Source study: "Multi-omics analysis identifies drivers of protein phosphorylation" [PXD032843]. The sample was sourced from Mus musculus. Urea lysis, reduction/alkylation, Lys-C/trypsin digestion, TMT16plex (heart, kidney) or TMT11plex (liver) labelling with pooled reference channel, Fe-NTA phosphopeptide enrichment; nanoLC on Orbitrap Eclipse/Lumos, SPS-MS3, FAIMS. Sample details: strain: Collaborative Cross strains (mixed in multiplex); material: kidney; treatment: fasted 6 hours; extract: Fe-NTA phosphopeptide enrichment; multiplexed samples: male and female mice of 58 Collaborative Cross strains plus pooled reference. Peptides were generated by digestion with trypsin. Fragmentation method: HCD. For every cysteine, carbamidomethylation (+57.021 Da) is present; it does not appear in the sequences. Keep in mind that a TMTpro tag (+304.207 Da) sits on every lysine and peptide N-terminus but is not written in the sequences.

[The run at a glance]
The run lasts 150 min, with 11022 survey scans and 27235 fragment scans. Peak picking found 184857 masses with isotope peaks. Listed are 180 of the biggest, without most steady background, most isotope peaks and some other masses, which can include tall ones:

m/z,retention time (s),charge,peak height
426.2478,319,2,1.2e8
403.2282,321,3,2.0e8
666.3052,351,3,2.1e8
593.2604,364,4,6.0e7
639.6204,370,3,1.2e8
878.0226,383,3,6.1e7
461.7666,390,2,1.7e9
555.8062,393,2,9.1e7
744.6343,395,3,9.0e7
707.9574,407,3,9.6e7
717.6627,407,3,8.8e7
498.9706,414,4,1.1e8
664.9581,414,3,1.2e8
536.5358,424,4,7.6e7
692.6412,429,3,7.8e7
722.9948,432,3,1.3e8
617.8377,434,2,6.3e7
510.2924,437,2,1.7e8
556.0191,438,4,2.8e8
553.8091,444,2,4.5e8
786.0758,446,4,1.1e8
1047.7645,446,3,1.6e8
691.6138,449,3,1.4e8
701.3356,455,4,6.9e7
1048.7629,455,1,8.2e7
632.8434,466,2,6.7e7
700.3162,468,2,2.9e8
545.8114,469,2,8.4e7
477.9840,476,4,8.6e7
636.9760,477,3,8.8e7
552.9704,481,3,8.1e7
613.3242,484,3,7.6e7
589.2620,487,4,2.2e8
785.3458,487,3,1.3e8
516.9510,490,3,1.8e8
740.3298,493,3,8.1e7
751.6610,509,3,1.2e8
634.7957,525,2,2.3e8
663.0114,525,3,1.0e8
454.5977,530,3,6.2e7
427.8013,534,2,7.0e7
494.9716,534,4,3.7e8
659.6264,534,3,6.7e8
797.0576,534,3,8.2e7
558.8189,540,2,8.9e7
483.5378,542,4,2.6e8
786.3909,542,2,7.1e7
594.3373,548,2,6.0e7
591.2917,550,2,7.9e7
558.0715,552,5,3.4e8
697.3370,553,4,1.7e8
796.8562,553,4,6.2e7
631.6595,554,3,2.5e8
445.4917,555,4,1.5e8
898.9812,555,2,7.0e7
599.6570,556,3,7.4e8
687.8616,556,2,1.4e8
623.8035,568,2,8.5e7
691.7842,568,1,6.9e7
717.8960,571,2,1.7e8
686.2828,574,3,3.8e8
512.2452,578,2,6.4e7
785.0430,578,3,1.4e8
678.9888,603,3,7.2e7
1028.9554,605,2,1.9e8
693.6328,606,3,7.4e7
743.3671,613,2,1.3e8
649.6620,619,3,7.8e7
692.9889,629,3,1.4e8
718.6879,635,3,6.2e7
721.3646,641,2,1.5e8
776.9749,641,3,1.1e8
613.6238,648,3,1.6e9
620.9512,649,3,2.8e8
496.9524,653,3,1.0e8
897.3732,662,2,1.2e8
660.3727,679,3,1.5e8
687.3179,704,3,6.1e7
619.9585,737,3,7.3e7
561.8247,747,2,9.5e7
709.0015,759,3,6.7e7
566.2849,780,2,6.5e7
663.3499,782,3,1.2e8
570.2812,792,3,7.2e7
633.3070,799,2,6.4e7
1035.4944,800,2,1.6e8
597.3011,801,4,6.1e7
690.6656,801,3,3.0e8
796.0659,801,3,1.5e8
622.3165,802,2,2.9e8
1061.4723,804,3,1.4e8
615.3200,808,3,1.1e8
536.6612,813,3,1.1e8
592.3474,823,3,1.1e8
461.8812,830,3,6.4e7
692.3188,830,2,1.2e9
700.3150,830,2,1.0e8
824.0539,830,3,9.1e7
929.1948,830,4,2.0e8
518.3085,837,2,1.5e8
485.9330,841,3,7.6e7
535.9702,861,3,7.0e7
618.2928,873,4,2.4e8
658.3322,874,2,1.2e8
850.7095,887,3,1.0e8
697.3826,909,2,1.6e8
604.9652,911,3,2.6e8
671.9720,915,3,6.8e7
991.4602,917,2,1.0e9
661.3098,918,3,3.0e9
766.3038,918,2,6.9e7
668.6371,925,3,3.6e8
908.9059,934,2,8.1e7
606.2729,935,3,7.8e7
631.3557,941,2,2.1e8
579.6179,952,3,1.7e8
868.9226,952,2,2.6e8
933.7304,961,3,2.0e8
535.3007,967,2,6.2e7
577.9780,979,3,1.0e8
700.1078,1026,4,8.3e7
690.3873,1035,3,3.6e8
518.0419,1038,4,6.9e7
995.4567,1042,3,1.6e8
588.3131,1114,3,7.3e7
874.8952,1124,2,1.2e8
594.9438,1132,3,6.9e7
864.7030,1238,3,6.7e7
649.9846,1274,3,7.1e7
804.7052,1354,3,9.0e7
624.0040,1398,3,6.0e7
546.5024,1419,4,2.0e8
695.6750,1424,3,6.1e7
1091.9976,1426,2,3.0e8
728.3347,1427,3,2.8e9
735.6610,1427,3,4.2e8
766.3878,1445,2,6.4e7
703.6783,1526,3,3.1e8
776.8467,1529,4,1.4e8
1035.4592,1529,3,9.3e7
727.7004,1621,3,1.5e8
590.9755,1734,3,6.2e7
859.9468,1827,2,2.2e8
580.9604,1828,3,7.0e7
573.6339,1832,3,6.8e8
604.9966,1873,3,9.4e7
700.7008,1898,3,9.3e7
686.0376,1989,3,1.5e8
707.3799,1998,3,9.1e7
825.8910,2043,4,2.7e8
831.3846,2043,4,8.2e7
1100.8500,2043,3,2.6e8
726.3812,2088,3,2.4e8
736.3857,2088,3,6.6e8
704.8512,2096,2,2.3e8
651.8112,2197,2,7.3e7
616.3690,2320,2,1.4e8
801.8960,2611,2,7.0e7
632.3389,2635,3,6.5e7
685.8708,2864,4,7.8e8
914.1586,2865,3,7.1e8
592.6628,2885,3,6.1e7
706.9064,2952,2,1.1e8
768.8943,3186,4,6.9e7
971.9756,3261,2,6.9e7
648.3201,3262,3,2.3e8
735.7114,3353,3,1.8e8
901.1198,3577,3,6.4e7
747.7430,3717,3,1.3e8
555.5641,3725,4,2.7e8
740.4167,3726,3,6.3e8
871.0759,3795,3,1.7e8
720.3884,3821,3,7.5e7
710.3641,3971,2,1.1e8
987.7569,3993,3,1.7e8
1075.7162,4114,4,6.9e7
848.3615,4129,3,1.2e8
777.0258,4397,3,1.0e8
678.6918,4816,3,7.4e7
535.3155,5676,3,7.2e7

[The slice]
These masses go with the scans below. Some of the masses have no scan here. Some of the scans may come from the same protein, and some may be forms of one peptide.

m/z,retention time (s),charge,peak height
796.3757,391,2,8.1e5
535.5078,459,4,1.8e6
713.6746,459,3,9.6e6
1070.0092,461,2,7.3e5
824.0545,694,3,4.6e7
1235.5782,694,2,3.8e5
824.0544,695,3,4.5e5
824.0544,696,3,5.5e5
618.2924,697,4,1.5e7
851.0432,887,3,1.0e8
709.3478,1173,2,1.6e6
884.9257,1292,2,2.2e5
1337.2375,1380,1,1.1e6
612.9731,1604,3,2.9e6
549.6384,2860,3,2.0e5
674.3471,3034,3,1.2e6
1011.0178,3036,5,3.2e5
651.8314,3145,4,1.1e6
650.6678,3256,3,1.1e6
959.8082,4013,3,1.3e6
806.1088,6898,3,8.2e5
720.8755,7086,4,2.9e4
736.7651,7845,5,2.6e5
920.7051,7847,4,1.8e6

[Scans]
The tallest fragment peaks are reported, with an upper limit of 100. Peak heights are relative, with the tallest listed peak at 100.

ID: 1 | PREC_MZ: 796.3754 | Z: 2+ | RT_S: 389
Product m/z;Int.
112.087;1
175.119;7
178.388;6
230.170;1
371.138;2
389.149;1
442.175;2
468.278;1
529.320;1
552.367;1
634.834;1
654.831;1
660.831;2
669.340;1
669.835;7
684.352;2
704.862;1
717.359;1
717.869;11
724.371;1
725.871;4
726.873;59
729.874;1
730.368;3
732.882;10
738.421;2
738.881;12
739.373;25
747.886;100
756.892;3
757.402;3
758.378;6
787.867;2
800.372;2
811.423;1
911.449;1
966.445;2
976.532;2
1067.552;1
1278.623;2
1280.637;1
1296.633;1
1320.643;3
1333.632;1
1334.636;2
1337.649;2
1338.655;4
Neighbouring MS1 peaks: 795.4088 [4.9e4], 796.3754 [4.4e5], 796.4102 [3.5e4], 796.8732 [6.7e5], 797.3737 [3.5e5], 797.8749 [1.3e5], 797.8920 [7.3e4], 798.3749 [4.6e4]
Peptide: YSEPERPSS(ph)R [low, 40%]; or YSEPERPS(ph)SR [low, 40%]; or YS(ph)EPERPSSR [very low, 10%]
Too few site-determining ions to place the modification firmly.
Protein: Protein transport protein Sec16A (Sec16a, E9QAT4)
Peak assignments (best match): 112.087 (Imm-R-NH3); 175.119 (y1); 468.278 (b1); 684.352 (b3); 787.867 (parent-NH3++)

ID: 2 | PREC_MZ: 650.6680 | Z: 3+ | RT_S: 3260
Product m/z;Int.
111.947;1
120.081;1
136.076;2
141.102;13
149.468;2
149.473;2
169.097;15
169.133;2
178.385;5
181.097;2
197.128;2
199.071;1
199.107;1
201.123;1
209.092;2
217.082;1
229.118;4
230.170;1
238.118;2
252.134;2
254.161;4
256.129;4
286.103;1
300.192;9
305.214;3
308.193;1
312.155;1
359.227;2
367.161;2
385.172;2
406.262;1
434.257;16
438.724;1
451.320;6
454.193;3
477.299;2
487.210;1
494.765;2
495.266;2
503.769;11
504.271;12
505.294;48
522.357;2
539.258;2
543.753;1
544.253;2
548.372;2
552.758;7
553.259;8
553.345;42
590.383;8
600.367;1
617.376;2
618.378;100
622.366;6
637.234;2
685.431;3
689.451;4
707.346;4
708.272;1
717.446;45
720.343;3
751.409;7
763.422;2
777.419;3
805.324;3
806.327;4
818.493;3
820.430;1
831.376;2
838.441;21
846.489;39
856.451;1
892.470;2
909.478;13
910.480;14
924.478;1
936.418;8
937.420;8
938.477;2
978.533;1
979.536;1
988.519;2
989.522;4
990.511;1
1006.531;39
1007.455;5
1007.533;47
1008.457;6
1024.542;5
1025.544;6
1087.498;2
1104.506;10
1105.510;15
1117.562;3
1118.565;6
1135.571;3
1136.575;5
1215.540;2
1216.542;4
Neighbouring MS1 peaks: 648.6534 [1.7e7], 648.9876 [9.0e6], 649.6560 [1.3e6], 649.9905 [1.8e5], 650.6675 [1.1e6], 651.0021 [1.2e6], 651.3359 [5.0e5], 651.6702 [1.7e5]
Peptide: EALVEPASES(ph)PRPAL [very high, 99%]
Protein: Na(+)/H(+) exchange regulatory cofactor NHE-RF1 (Nherf1, P70441)
Peak assignments: 141.102 (internal PA-CO); 169.097 (internal PA); 199.071 (internal SE-H2O); 201.123 (internal VE-CO); 217.082 (internal SE); 229.118 (internal VE); 238.118 (internal PAS-H2O); 254.161 (internal PR); 256.129 (internal PAS); 300.192 (y3); 305.214 (tag ion); 385.172 (internal EPAS); 406.262 (a1); 434.257 (b1); 477.299 (a2); 503.769 (y10-H3PO4++); 504.271 (y10-H3PO4++ isotope); 505.294 (b2); 543.753 (y10-H2O++); 552.758 (y10++); 553.259 (y10++ isotope); 553.345 (y5); 590.383 (a3); 600.367 (b3-H2O); 618.378 (b3); 622.366 (y6-H3PO4); 689.451 (a4); 717.446 (b4); 720.343 (y6); 751.409 (y7-H3PO4); 818.493 (a5); 831.376 (y7-H2O); 838.441 (y8-H3PO4); 846.489 (b5); 909.478 (y9-H3PO4); 910.480 (y9-H3PO4 isotope); 936.418 (y8); 937.420 (y8 isotope); 1006.531 (y10-H3PO4); 1007.455 (y9); 1007.533 (y10-H3PO4 isotope); 1008.457 (y9 isotope); 1104.506 (y10); 1135.571 (y11-H3PO4); 1215.540 (y11-H2O)

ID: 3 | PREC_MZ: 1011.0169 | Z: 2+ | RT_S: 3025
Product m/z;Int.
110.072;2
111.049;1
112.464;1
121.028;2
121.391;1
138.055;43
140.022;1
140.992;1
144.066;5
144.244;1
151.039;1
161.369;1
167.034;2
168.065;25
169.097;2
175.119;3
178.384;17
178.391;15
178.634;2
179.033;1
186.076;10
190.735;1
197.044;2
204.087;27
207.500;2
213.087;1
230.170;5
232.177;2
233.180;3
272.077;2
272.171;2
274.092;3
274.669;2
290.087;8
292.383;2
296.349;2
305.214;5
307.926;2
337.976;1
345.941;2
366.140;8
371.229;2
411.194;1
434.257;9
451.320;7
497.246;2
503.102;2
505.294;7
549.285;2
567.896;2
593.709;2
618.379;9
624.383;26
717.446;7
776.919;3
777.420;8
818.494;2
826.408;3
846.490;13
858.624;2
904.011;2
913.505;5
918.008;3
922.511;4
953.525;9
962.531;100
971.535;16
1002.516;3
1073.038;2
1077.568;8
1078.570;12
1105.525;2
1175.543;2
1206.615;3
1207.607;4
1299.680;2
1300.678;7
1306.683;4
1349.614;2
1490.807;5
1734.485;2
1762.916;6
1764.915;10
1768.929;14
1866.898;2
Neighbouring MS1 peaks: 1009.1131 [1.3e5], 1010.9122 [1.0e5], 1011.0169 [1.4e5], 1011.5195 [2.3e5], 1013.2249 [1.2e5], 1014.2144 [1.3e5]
Relative to scan 2, this peptide measures about 71.04 Da heavier. Shared peaks include scan 2's b1, b2, b3, b4 and b5. Shifted by that mass: that scan's y3 to 371.229 (y4 here), y5 to 624.383 (y6 here), y10 to 1175.543 (y11 here).
Peptide: EALVEPASES(ph)PRPALA [moderate, 80%]; or EALVEPAS(ph)ESPRPALA [very low, 10%]
Too few site-determining ions to place the modification firmly.
Protein: Na(+)/H(+) exchange regulatory cofactor NHE-RF1 (Nherf1, P70441)
Peak assignments (best match): 305.214 (tag ion); 371.229 (y4); 434.257 (b1); 505.294 (b2); 618.379 (b3); 624.383 (y6); 717.446 (b4); 776.919 (b12-H3PO4++); 818.494 (a5); 846.490 (b5); 1077.568 (y11-H3PO4); 1175.543 (y11); 1206.615 (y12-H3PO4); 1207.607 (y12-H3PO4 isotope); 1299.680 (b10-H3PO4)

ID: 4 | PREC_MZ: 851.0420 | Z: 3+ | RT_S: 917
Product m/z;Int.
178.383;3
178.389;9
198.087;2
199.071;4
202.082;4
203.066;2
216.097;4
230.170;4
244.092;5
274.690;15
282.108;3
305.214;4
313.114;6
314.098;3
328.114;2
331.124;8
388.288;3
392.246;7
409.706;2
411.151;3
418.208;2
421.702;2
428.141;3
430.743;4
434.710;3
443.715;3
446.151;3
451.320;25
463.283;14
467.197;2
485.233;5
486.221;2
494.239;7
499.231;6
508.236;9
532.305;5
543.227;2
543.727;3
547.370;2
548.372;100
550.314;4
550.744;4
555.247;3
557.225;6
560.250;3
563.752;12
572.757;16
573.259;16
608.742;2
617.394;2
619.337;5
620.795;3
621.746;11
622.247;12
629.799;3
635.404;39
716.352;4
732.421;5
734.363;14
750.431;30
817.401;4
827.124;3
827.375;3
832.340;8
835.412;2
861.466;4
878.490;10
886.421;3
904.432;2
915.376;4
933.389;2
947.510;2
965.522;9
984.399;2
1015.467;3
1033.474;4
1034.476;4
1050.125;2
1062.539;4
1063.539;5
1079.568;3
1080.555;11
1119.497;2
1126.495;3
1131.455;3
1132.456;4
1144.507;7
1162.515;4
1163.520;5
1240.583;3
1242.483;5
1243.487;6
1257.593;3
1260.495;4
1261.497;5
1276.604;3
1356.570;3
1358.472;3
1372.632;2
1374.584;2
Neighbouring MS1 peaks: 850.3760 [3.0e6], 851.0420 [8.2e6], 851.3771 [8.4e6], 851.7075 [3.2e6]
Peptide: SASS(ph)DTS(ph)EELNSQDSPK with an M+1 precursor [high, 90%]; or SAS(ph)SDTS(ph)EELNSQDSPK with an M+1 precursor [very low, 10%]
Too few site-determining ions to place the modification firmly.
Protein: Na(+)/H(+) exchange regulatory cofactor NHE-RF1 (Nherf1, P70441)
Peak assignments (best match): 198.087 (internal SQ-H2O); 202.082 (internal NS); 203.066 (internal DS); 216.097 (internal SQ); 244.092 (internal QD); 274.690 (y2++); 305.214 (tag ion); 313.114 (internal SQD-H2O); 331.124 (internal SQD); 392.246 (b1); 430.743 (y5-H2O++); 451.320 (y1); 463.283 (b2); 486.221 (internal EELN); 532.305 (b3-H2O); 548.372 (y2); 550.314 (b3); 617.394 (y3-H2O); 619.337 (b4-H3PO4); 635.404 (y3); 732.421 (y4-H2O); 734.363 (b5-H3PO4); 750.431 (y4); 832.340 (b5); 835.412 (b6-H3PO4); 861.466 (y5-NH3); 878.490 (y5); 915.376 (b6-H2O); 933.389 (b6); 947.510 (y6-H2O); 965.522 (y6); 1062.539 (y7-NH3); 1063.539 (y7-NH3 isotope); 1079.568 (y7); 1080.555 (y7 isotope); 1131.455 (b8-H3PO4); 1132.456 (b8-H3PO4 isotope); 1260.495 (b9-H3PO4); 1261.497 (b9-H3PO4 isotope); 1358.472 (b9)

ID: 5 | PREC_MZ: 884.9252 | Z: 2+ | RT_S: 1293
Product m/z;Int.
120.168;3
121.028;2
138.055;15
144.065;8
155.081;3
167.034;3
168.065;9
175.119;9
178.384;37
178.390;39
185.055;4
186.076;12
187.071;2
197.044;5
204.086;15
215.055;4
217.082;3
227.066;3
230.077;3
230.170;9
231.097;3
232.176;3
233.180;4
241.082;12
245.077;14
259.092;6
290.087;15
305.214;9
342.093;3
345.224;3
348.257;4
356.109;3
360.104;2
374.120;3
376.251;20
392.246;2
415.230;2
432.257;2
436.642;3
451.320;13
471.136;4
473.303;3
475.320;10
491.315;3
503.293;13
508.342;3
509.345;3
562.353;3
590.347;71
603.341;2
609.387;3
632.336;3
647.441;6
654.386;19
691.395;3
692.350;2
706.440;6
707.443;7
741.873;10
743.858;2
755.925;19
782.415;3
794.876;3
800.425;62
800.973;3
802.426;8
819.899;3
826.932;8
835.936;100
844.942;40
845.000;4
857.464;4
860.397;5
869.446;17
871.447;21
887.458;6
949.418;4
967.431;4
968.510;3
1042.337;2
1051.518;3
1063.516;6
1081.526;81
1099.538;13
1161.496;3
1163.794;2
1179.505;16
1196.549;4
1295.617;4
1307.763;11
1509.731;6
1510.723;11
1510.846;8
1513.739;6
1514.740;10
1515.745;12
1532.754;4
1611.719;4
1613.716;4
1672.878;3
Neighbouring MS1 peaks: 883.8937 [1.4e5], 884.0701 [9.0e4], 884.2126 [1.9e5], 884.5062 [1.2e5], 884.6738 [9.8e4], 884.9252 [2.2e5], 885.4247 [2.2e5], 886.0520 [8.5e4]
Peptide: AVDPDS(ph)PAEASGLR [very high, 99%]
Protein: Na(+)/H(+) exchange regulatory cofactor NHE-RF1 (Nherf1, P70441)
Peak assignments: 175.119 (y1); 305.214 (tag ion); 345.224 (y3); 348.257 (a1); 376.251 (b1); 415.230 (y4-NH3); 432.257 (y4); 475.320 (b2); 503.293 (y5); 562.353 (a3); 590.347 (b3); 632.336 (y6); 782.415 (y8-H2O); 800.425 (y8); 802.426 (b5); 835.936 (parent-H3PO4++); 869.446 (y9-H3PO4); 871.447 (b6-H3PO4); 949.418 (y9-H2O); 967.431 (y9); 1081.526 (y11-H3PO4); 1161.496 (y11-H2O); 1179.505 (y11); 1196.549 (y12-H3PO4); 1295.617 (y13-H3PO4)

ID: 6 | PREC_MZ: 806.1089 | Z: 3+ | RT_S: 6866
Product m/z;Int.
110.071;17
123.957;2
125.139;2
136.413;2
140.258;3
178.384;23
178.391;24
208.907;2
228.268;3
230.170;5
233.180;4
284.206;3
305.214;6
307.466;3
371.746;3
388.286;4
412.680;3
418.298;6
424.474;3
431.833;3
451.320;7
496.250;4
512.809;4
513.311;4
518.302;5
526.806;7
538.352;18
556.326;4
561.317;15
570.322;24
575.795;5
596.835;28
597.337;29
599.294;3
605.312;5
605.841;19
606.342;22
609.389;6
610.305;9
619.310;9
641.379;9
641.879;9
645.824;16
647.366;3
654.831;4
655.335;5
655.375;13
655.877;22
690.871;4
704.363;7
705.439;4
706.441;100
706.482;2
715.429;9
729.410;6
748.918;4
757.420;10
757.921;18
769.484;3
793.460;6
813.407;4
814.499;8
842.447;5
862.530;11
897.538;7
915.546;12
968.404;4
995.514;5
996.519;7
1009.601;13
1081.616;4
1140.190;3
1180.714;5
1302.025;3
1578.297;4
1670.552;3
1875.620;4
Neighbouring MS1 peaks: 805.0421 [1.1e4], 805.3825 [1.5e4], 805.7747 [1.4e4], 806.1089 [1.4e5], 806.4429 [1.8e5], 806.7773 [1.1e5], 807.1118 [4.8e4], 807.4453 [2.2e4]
Peptide: ILS(ph)DVTHSAVFGVPASK [very high, 98%]
Protein: AP2-associated protein kinase 1 (Aak1, Q3UHJ0)
Peak assignments: 110.071 (Imm-H); 305.214 (tag ion); 418.298 (b1); 451.320 (y1); 526.806 (b7-H3PO4++); 538.352 (y2); 570.322 (b8-H3PO4++); 575.795 (b7++); 605.841 (b9-H3PO4++); 606.342 (b9-H3PO4++ isotope); 609.389 (y3); 610.305 (b8-H2O++); 619.310 (b8++); 645.824 (b9-H2O++); 654.831 (b9++); 655.335 (b9++ isotope); 655.375 (b10-H3PO4++); 704.363 (b10++); 706.441 (y4); 715.429 (b4-H3PO4); 757.420 (b12-H3PO4++); 757.921 (b12-H3PO4++ isotope); 793.460 (y13-H2O++); 813.407 (b4); 814.499 (b5-H3PO4); 862.530 (y6); 915.546 (b6-H3PO4); 995.514 (b6-H2O); 996.519 (b6-H2O isotope); 1009.601 (y7)

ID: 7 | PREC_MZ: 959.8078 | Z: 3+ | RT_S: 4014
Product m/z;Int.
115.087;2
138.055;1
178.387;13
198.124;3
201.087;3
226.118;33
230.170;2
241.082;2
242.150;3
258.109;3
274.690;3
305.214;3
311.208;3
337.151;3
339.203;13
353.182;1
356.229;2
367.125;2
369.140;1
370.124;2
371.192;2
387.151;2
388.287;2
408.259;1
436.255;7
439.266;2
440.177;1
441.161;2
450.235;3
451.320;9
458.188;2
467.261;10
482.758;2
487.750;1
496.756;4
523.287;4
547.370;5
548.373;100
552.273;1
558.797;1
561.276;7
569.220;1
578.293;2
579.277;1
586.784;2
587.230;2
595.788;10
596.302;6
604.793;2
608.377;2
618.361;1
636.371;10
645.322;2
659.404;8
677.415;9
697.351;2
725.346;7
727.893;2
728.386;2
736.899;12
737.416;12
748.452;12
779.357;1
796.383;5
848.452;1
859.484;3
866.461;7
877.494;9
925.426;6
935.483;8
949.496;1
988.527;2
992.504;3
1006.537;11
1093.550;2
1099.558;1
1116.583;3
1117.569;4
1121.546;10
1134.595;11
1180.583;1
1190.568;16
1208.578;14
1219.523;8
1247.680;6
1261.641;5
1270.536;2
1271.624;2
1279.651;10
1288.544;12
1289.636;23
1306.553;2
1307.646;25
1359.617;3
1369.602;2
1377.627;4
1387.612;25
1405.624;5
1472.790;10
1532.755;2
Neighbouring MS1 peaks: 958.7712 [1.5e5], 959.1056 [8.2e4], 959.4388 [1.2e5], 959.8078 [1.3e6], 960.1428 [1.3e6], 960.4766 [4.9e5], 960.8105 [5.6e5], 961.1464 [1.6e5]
Peptide: MSLTES(ph)GESVPQIQEEAEPK [very high, 99%]
Protein: Peptidase inhibitor 16 (Pi16, Q9ET66)
Peak assignments: 198.124 (internal PQ-CO); 201.087 (internal EA); 226.118 (internal PQ); 242.150 (internal QI); 258.109 (internal QE); 274.690 (y2++); 305.214 (tag ion); 339.203 (internal PQI); 353.182 (internal IQE-H2O); 369.140 (internal QEE-H2O); 371.192 (internal IQE); 387.151 (internal QEE); 408.259 (a1); 436.255 (b1); 451.320 (y1); 458.188 (internal QEEA); 467.261 (internal PQIQ); 523.287 (b2); 548.373 (y2); 558.797 (y7-H2O++); 596.302 (internal PQIQE); 608.377 (a3); 618.361 (b3-H2O); 636.371 (b3); 659.404 (y3-H2O); 677.415 (y3); 725.346 (internal PQIQEE); 727.893 (y10-H2O++); 728.386 (y10-NH3++); 736.899 (y10++); 737.416 (b4); 748.452 (y4); 848.452 (b5-H2O); 859.484 (y5-H2O); 866.461 (b5); 877.494 (y5); 935.483 (b6-H3PO4); 988.527 (y6-H2O); 992.504 (b7-H3PO4); 1006.537 (y6); 1116.583 (y7-H2O); 1117.569 (y7-NH3); 1134.595 (y7); 1208.578 (b9-H3PO4); 1219.523 (b8); 1247.680 (y8); 1288.544 (b9-H2O); 1306.553 (b9); 1307.646 (b10-H3PO4); 1377.627 (a10); 1387.612 (b10-H2O); 1405.624 (b10); 1472.790 (y10); 1532.755 (b12-H3PO4)

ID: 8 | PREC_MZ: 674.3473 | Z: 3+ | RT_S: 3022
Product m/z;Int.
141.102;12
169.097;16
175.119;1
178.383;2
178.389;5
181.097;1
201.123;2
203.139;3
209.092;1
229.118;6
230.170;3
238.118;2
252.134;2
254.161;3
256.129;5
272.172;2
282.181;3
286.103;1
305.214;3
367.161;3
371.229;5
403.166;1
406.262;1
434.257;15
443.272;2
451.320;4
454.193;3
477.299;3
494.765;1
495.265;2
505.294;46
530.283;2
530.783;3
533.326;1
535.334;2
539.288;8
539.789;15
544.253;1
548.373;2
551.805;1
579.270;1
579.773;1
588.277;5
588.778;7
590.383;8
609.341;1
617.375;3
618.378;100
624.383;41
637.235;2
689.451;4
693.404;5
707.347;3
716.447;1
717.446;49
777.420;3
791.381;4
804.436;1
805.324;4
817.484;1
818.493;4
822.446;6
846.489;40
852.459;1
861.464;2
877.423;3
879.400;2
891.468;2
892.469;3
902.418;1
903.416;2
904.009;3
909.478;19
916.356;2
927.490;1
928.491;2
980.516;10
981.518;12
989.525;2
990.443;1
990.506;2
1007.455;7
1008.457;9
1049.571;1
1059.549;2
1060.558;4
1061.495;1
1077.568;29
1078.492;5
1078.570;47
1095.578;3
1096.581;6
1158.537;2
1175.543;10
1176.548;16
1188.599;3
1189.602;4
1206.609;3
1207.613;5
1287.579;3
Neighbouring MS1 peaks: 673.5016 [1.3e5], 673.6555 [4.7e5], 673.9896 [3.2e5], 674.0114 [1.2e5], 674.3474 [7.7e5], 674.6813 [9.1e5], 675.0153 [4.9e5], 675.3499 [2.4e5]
Compared with scan 2, the neutral mass is about 71.04 Da heavier. The peaks in common include that scan's b1, b2, b3, b4 and b5. Moved by the same mass: that scan's y3 to 371.229 (y4 here), y5 to 624.383 (y6 here), y6 to 791.381 (y7 here), y8 to 1007.455 (y9 here), y9 to 1078.492 (y10 here).
Peptide: EALVEPASES(ph)PRPALA [very high, 99%]
Protein: Na(+)/H(+) exchange regulatory cofactor NHE-RF1 (Nherf1, P70441)
Peak assignments: 141.102 (internal PA-CO); 169.097 (internal PA); 201.123 (internal VE-CO); 203.139 (y2); 229.118 (internal VE); 238.118 (internal PAS-H2O); 254.161 (internal PR); 256.129 (internal PAS); 282.181 (internal PAL); 305.214 (tag ion); 371.229 (y4); 406.262 (a1); 434.257 (b1); 477.299 (a2); 505.294 (b2); 535.334 (internal PRPAL); 539.288 (y11-H3PO4++); 579.270 (y11-H2O++); 579.773 (y11-H2O++ isotope); 588.277 (y11++); 590.383 (a3); 618.378 (b3); 624.383 (y6); 689.451 (a4); 693.404 (y7-H3PO4); 717.446 (b4); 791.381 (y7); 818.493 (a5); 822.446 (y8-H3PO4); 846.489 (b5); 902.418 (y8-H2O); 909.478 (y9-H3PO4); 980.516 (y10-H3PO4); 981.518 (y10-H3PO4 isotope); 1007.455 (y9); 1008.457 (y9 isotope); 1077.568 (y11-H3PO4); 1078.492 (y10); 1175.543 (y11); 1206.609 (y12-H3PO4)

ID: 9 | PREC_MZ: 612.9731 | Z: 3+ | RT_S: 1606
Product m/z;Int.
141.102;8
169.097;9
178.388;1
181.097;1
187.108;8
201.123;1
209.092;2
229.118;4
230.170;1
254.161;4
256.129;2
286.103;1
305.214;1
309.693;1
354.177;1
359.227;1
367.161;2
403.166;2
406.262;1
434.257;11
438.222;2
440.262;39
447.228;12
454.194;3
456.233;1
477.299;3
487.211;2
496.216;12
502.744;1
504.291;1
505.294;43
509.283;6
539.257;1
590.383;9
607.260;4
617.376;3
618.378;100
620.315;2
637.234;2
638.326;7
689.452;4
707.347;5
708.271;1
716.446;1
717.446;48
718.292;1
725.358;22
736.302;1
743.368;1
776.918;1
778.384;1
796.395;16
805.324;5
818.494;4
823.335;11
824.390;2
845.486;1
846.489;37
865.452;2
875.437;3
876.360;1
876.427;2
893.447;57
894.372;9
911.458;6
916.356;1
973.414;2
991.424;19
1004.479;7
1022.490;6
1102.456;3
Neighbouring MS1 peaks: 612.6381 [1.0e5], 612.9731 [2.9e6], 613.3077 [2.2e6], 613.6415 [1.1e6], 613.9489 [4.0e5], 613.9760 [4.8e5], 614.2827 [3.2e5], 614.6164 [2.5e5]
Relative to scan 2, the neutral mass is about 113.08 Da lighter. Recurring here: that scan's b1, b2, b3, b4 and b5. Moved by the same mass: that scan's y3 to 187.108 (y2 here), y5 to 440.262 (y4 here), y6 to 607.260 (y5 here), y8 to 823.335 (y7 here), y9 to 894.372 (y8 here).
Peptide: EALVEPASES(ph)PRPA [very high, 99%]
Protein: Na(+)/H(+) exchange regulatory cofactor NHE-RF1 (Nherf1, P70441)
Peak assignments: 169.097 (y2-H2O); 187.108 (y2); 201.123 (internal VE-CO); 229.118 (internal VE); 254.161 (internal PR); 256.129 (internal PAS); 305.214 (tag ion); 403.166 (y7-H2O++); 406.262 (a1); 434.257 (b1); 440.262 (y4); 447.228 (y9-H3PO4++); 477.299 (a2); 487.211 (y9-H2O++); 496.216 (y9++); 505.294 (b2); 509.283 (y5-H3PO4); 590.383 (a3); 607.260 (y5); 618.378 (b3); 638.326 (y6-H3PO4); 689.452 (a4); 717.446 (b4); 718.292 (y6-H2O); 725.358 (y7-H3PO4); 736.302 (y6); 776.918 (b12-H3PO4++); 796.395 (y8-H3PO4); 805.324 (y7-H2O); 818.494 (a5); 823.335 (y7); 846.489 (b5); 876.360 (y8-H2O); 893.447 (y9-H3PO4); 894.372 (y8); 973.414 (y9-H2O); 991.424 (y9); 1022.490 (y10-H3PO4); 1102.456 (y10-H2O)

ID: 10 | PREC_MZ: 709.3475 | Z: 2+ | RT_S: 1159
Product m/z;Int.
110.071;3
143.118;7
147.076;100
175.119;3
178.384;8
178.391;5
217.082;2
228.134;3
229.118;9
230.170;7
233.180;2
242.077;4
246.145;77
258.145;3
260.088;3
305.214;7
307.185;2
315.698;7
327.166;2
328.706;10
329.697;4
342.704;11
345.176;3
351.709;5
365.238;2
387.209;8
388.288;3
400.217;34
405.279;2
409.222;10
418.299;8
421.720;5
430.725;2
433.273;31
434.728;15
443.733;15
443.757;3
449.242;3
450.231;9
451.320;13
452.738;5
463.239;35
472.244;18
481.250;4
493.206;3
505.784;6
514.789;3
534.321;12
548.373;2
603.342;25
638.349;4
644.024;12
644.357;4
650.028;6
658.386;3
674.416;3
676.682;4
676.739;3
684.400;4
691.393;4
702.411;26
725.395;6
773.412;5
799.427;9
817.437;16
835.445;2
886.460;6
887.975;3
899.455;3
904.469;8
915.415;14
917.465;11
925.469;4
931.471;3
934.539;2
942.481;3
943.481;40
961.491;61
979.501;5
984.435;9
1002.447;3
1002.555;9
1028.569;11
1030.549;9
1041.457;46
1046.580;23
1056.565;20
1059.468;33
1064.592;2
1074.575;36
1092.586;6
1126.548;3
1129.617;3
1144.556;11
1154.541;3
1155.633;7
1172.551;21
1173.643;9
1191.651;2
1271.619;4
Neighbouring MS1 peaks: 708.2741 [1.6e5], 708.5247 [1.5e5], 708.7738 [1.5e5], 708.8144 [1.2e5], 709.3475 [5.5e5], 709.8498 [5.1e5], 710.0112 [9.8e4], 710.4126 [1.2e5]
Peptide: QTS(ph)VDSGIVQ [very high, 98%]
Protein: Dedicator of cytokinesis protein 1 (Dock1, Q8BUR4)
Peak assignments: 147.076 (y1); 228.134 (y2-H2O); 229.118 (y2-NH3); 242.077 (internal DSG-H2O); 246.145 (y2); 258.145 (internal SGI); 260.088 (internal DSG); 305.214 (tag ion); 405.279 (a1); 433.273 (b1); 534.321 (b2); 603.342 (b3-H3PO4); 702.411 (b4-H3PO4); 817.437 (b5-H3PO4); 904.469 (b6-H3PO4); 915.415 (b5); 961.491 (b7-H3PO4); 984.435 (b6-H2O); 1002.447 (b6); 1041.457 (b7-H2O); 1059.468 (b7); 1074.575 (b8-H3PO4); 1144.556 (a8); 1154.541 (b8-H2O); 1172.551 (b8); 1173.643 (b9-H3PO4); 1271.619 (b9)

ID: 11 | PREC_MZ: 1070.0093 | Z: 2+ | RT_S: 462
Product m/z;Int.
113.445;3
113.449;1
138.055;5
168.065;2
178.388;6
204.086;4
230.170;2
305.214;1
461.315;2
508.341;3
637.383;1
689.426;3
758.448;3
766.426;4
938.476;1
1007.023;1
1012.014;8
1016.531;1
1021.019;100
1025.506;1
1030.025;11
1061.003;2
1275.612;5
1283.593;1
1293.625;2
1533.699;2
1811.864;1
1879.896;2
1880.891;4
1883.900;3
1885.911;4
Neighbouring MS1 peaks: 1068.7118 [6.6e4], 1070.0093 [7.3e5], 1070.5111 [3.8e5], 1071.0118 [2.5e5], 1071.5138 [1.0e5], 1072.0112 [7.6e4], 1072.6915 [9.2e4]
Peptide: RVES(ph)EESGDEEGK [very high, 99%]
Protein: Protein phosphatase 1 regulatory subunit 7 (Ppp1r7, Q3UM45)
Peak assignments: 305.214 (tag ion); 461.315 (b1); 508.341 (y2); 637.383 (y3); 689.426 (b3); 758.448 (b4-H3PO4); 766.426 (y4); 938.476 (y6); 1016.531 (b6-H3PO4); 1021.019 (parent-H3PO4++); 1025.506 (y7); 1061.003 (parent-H2O++); 1275.612 (b9-H3PO4); 1283.593 (y9); 1533.699 (b11-H3PO4)

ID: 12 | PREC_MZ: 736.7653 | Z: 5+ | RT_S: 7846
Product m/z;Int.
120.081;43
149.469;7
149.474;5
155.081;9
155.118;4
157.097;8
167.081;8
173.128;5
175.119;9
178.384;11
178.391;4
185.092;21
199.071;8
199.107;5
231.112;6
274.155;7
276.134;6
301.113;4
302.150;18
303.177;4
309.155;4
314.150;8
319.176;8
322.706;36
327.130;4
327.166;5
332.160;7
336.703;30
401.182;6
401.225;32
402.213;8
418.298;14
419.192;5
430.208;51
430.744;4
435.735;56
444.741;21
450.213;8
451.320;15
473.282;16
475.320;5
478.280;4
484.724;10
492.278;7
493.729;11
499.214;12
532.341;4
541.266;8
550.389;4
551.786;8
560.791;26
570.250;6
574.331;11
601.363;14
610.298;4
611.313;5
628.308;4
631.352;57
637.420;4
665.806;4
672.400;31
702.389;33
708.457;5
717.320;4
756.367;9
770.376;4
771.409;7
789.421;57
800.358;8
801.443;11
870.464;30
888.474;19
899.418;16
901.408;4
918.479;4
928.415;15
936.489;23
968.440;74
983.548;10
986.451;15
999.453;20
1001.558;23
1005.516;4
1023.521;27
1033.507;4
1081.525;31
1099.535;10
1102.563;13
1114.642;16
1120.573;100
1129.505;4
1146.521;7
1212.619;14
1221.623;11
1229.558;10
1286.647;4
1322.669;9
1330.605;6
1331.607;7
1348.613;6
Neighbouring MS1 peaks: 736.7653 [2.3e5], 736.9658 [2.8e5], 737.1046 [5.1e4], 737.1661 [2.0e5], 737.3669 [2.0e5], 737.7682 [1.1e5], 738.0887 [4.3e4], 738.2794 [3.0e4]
Peptide: LGGS(ph)AESLIPGFQPTQGDAFTTPSFSAGTGLQR [very high, 99%]
Protein: a variant or close relative of AP2-associated protein kinase 1 (Aak1, Q3UHJ0)
Peak assignments: 120.081 (Imm-F); 155.081 (internal PG); 157.097 (internal PS-CO); 167.081 (internal PS-H2O); 175.119 (y1); 185.092 (internal PS); 199.107 (internal PT); 276.134 (internal FQ); 301.113 (internal QGD); 302.150 (internal PGF); 303.177 (y2); 309.155 (internal QPT-H2O); 314.150 (internal PSF-H2O); 327.166 (internal QPT); 332.160 (internal PSF); 418.298 (b1); 419.192 (internal PSFS); 430.208 (internal PGFQ); 473.282 (y4); 475.320 (b2); 499.214 (internal PTQGD); 532.341 (b3); 551.786 (y11-H2O++); 560.791 (y11++); 570.250 (internal PTQGDA); 574.331 (y5); 601.363 (b4-H3PO4); 611.313 (y12++); 628.308 (internal PGFQPT); 631.352 (y6); 672.400 (b5-H3PO4); 702.389 (y7); 770.376 (b5); 771.409 (y8-H2O); 789.421 (y8); 801.443 (b6-H3PO4); 888.474 (b7-H3PO4); 899.418 (b6); 918.479 (y9-H2O); 936.489 (y9); 968.440 (b7-H2O); 986.451 (b7); 1001.558 (b8-H3PO4); 1005.516 (y10-H2O); 1023.521 (y10); 1081.525 (b8-H2O); 1099.535 (b8); 1102.563 (y11-H2O); 1114.642 (b9-H3PO4); 1120.573 (y11); 1212.619 (b9); 1221.623 (y12); 1322.669 (y13)

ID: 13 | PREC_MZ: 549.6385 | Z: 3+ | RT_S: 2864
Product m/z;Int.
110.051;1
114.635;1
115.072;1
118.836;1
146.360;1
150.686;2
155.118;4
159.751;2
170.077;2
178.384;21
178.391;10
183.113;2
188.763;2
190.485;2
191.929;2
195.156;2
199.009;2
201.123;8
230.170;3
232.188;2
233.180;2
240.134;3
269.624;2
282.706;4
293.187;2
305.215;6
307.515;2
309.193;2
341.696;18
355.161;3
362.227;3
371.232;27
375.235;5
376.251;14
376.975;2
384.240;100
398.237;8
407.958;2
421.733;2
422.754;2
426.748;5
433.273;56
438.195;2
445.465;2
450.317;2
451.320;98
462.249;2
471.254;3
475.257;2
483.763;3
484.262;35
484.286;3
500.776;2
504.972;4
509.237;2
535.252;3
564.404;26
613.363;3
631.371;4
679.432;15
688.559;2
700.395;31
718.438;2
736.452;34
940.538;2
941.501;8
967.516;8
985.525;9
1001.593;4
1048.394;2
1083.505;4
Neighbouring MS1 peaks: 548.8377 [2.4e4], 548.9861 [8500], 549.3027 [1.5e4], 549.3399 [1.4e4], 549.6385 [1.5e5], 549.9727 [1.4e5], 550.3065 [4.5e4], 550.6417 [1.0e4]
Peptide: AGPTS(ph)LGDIK [high, 95%]
Protein: TRAF-type zinc finger domain-containing protein 1 (Trafd1, Q3UDK1)
Peak assignments: 282.706 (y2++); 305.215 (tag ion); 376.251 (b1); 433.273 (b2); 451.320 (y1); 564.404 (y2); 613.363 (b4-H2O); 631.371 (b4); 679.432 (y3); 700.395 (b5-H3PO4); 718.438 (y4-H2O); 736.452 (y4); 985.525 (b8-H3PO4); 1083.505 (b8)

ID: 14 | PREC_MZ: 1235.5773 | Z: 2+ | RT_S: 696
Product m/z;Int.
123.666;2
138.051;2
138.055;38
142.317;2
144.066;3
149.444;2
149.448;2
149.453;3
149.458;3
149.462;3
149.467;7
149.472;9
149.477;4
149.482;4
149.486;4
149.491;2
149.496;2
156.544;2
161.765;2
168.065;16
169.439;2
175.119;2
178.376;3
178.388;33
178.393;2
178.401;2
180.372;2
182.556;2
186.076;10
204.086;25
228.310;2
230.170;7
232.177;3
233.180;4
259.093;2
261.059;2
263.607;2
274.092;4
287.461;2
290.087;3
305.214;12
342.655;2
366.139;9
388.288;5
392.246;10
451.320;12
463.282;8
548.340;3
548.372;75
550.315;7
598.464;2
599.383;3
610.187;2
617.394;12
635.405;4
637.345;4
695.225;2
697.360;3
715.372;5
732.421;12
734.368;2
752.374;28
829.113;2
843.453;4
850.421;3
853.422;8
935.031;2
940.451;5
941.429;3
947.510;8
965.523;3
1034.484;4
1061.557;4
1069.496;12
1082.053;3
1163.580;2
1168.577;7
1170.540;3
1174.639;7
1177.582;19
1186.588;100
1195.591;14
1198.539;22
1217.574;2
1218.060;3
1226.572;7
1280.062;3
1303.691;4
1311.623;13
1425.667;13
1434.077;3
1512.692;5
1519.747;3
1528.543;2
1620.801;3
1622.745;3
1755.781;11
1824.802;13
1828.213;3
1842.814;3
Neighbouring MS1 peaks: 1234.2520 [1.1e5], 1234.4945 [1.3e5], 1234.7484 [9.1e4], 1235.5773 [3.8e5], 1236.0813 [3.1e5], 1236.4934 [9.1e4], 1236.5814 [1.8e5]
Peptide: SASSDTSEELNSQDS(ph)PK [very high, 99%]
Protein: Na(+)/H(+) exchange regulatory cofactor NHE-RF1 (Nherf1, P70441)
Peak assignments: 259.093 (internal EE); 305.214 (tag ion); 392.246 (b1); 451.320 (y1); 463.282 (b2); 548.372 (y2); 550.315 (b3); 617.394 (y3-H3PO4); 637.345 (b4); 697.360 (y3-H2O); 715.372 (y3); 732.421 (y4-H3PO4); 734.368 (b5-H2O); 752.374 (b5); 853.422 (b6); 940.451 (b7); 941.429 (y5-NH3); 947.510 (y6-H3PO4); 1061.557 (y7-H3PO4); 1069.496 (b8); 1170.540 (a9); 1174.639 (y8-H3PO4); 1186.588 (parent-H3PO4++); 1198.539 (b9); 1226.572 (parent-H2O++); 1303.691 (y9-H3PO4); 1311.623 (b10); 1425.667 (b11); 1512.692 (b12); 1519.747 (y11-H3PO4); 1620.801 (y12-H3PO4); 1622.745 (b13-H2O); 1755.781 (b14); 1824.802 (b15-H3PO4)

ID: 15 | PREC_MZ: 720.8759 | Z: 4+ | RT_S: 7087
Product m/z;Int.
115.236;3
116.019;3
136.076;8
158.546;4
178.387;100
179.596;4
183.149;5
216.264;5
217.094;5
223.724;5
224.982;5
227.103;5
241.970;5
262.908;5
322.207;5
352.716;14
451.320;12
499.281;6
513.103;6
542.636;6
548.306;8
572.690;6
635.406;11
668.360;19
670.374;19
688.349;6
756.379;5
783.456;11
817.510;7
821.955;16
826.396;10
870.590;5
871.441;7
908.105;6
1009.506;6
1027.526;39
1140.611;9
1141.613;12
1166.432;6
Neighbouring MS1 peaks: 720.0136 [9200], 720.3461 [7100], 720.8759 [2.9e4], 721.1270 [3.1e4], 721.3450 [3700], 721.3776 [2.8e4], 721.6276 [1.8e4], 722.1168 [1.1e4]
Peptide: no peptide assigned

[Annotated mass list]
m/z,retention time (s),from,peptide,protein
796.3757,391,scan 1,YSEPERPSS(ph)R (site uncertain),Sec16a
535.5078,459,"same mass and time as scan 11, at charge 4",RVES(ph)EESGDEEGK,Ppp1r7
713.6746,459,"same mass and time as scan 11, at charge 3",RVES(ph)EESGDEEGK,Ppp1r7
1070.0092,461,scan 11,RVES(ph)EESGDEEGK,Ppp1r7
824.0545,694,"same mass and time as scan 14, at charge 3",SASSDTSEELNSQDS(ph)PK,Nherf1
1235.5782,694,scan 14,SASSDTSEELNSQDS(ph)PK,Nherf1
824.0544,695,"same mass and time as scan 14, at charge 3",SASSDTSEELNSQDS(ph)PK,Nherf1
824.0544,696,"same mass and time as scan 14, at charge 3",SASSDTSEELNSQDS(ph)PK,Nherf1
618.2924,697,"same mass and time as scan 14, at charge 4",SASSDTSEELNSQDS(ph)PK,Nherf1
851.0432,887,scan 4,SASS(ph)DTS(ph)EELNSQDSPK with an M+1 precursor (site uncertain),Nherf1
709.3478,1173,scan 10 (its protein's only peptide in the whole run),QTS(ph)VDSGIVQ,Dock1 (rests on one peptide)
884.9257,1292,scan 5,AVDPDS(ph)PAEASGLR,Nherf1
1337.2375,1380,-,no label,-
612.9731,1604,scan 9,EALVEPASES(ph)PRPA,Nherf1
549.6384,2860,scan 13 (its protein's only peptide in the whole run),AGPTS(ph)LGDIK,Trafd1 (rests on one peptide)
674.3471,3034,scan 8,EALVEPASES(ph)PRPALA,Nherf1
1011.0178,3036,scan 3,EALVEPASES(ph)PRPALA (site uncertain),Nherf1
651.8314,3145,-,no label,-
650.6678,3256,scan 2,EALVEPASES(ph)PRPAL,Nherf1
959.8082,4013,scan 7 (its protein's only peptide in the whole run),MSLTES(ph)GESVPQIQEEAEPK,Pi16 (rests on one peptide)
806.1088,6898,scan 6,ILS(ph)DVTHSAVFGVPASK,Aak1
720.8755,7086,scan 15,no label,-
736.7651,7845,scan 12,LGGS(ph)AESLIPGFQPTQGDAFTTPSFSAGTGLQR,a variant or close relative of Aak1
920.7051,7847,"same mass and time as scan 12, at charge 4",LGGS(ph)AESLIPGFQPTQGDAFTTPSFSAGTGLQR,a variant or close relative of Aak1

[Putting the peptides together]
- Scans 2, 3, 4, 5, 8, 9 and 14: 5 peptides of Na(+)/H(+) exchange regulatory cofactor NHE-RF1 (Nherf1, P70441). These scans cover residues 176-189, 266-281 and 283-299 of its 355 residues.
- Scans 6 and 12: 2 peptides of AP2-associated protein kinase 1 (Aak1, Q3UHJ0) or of its close relatives.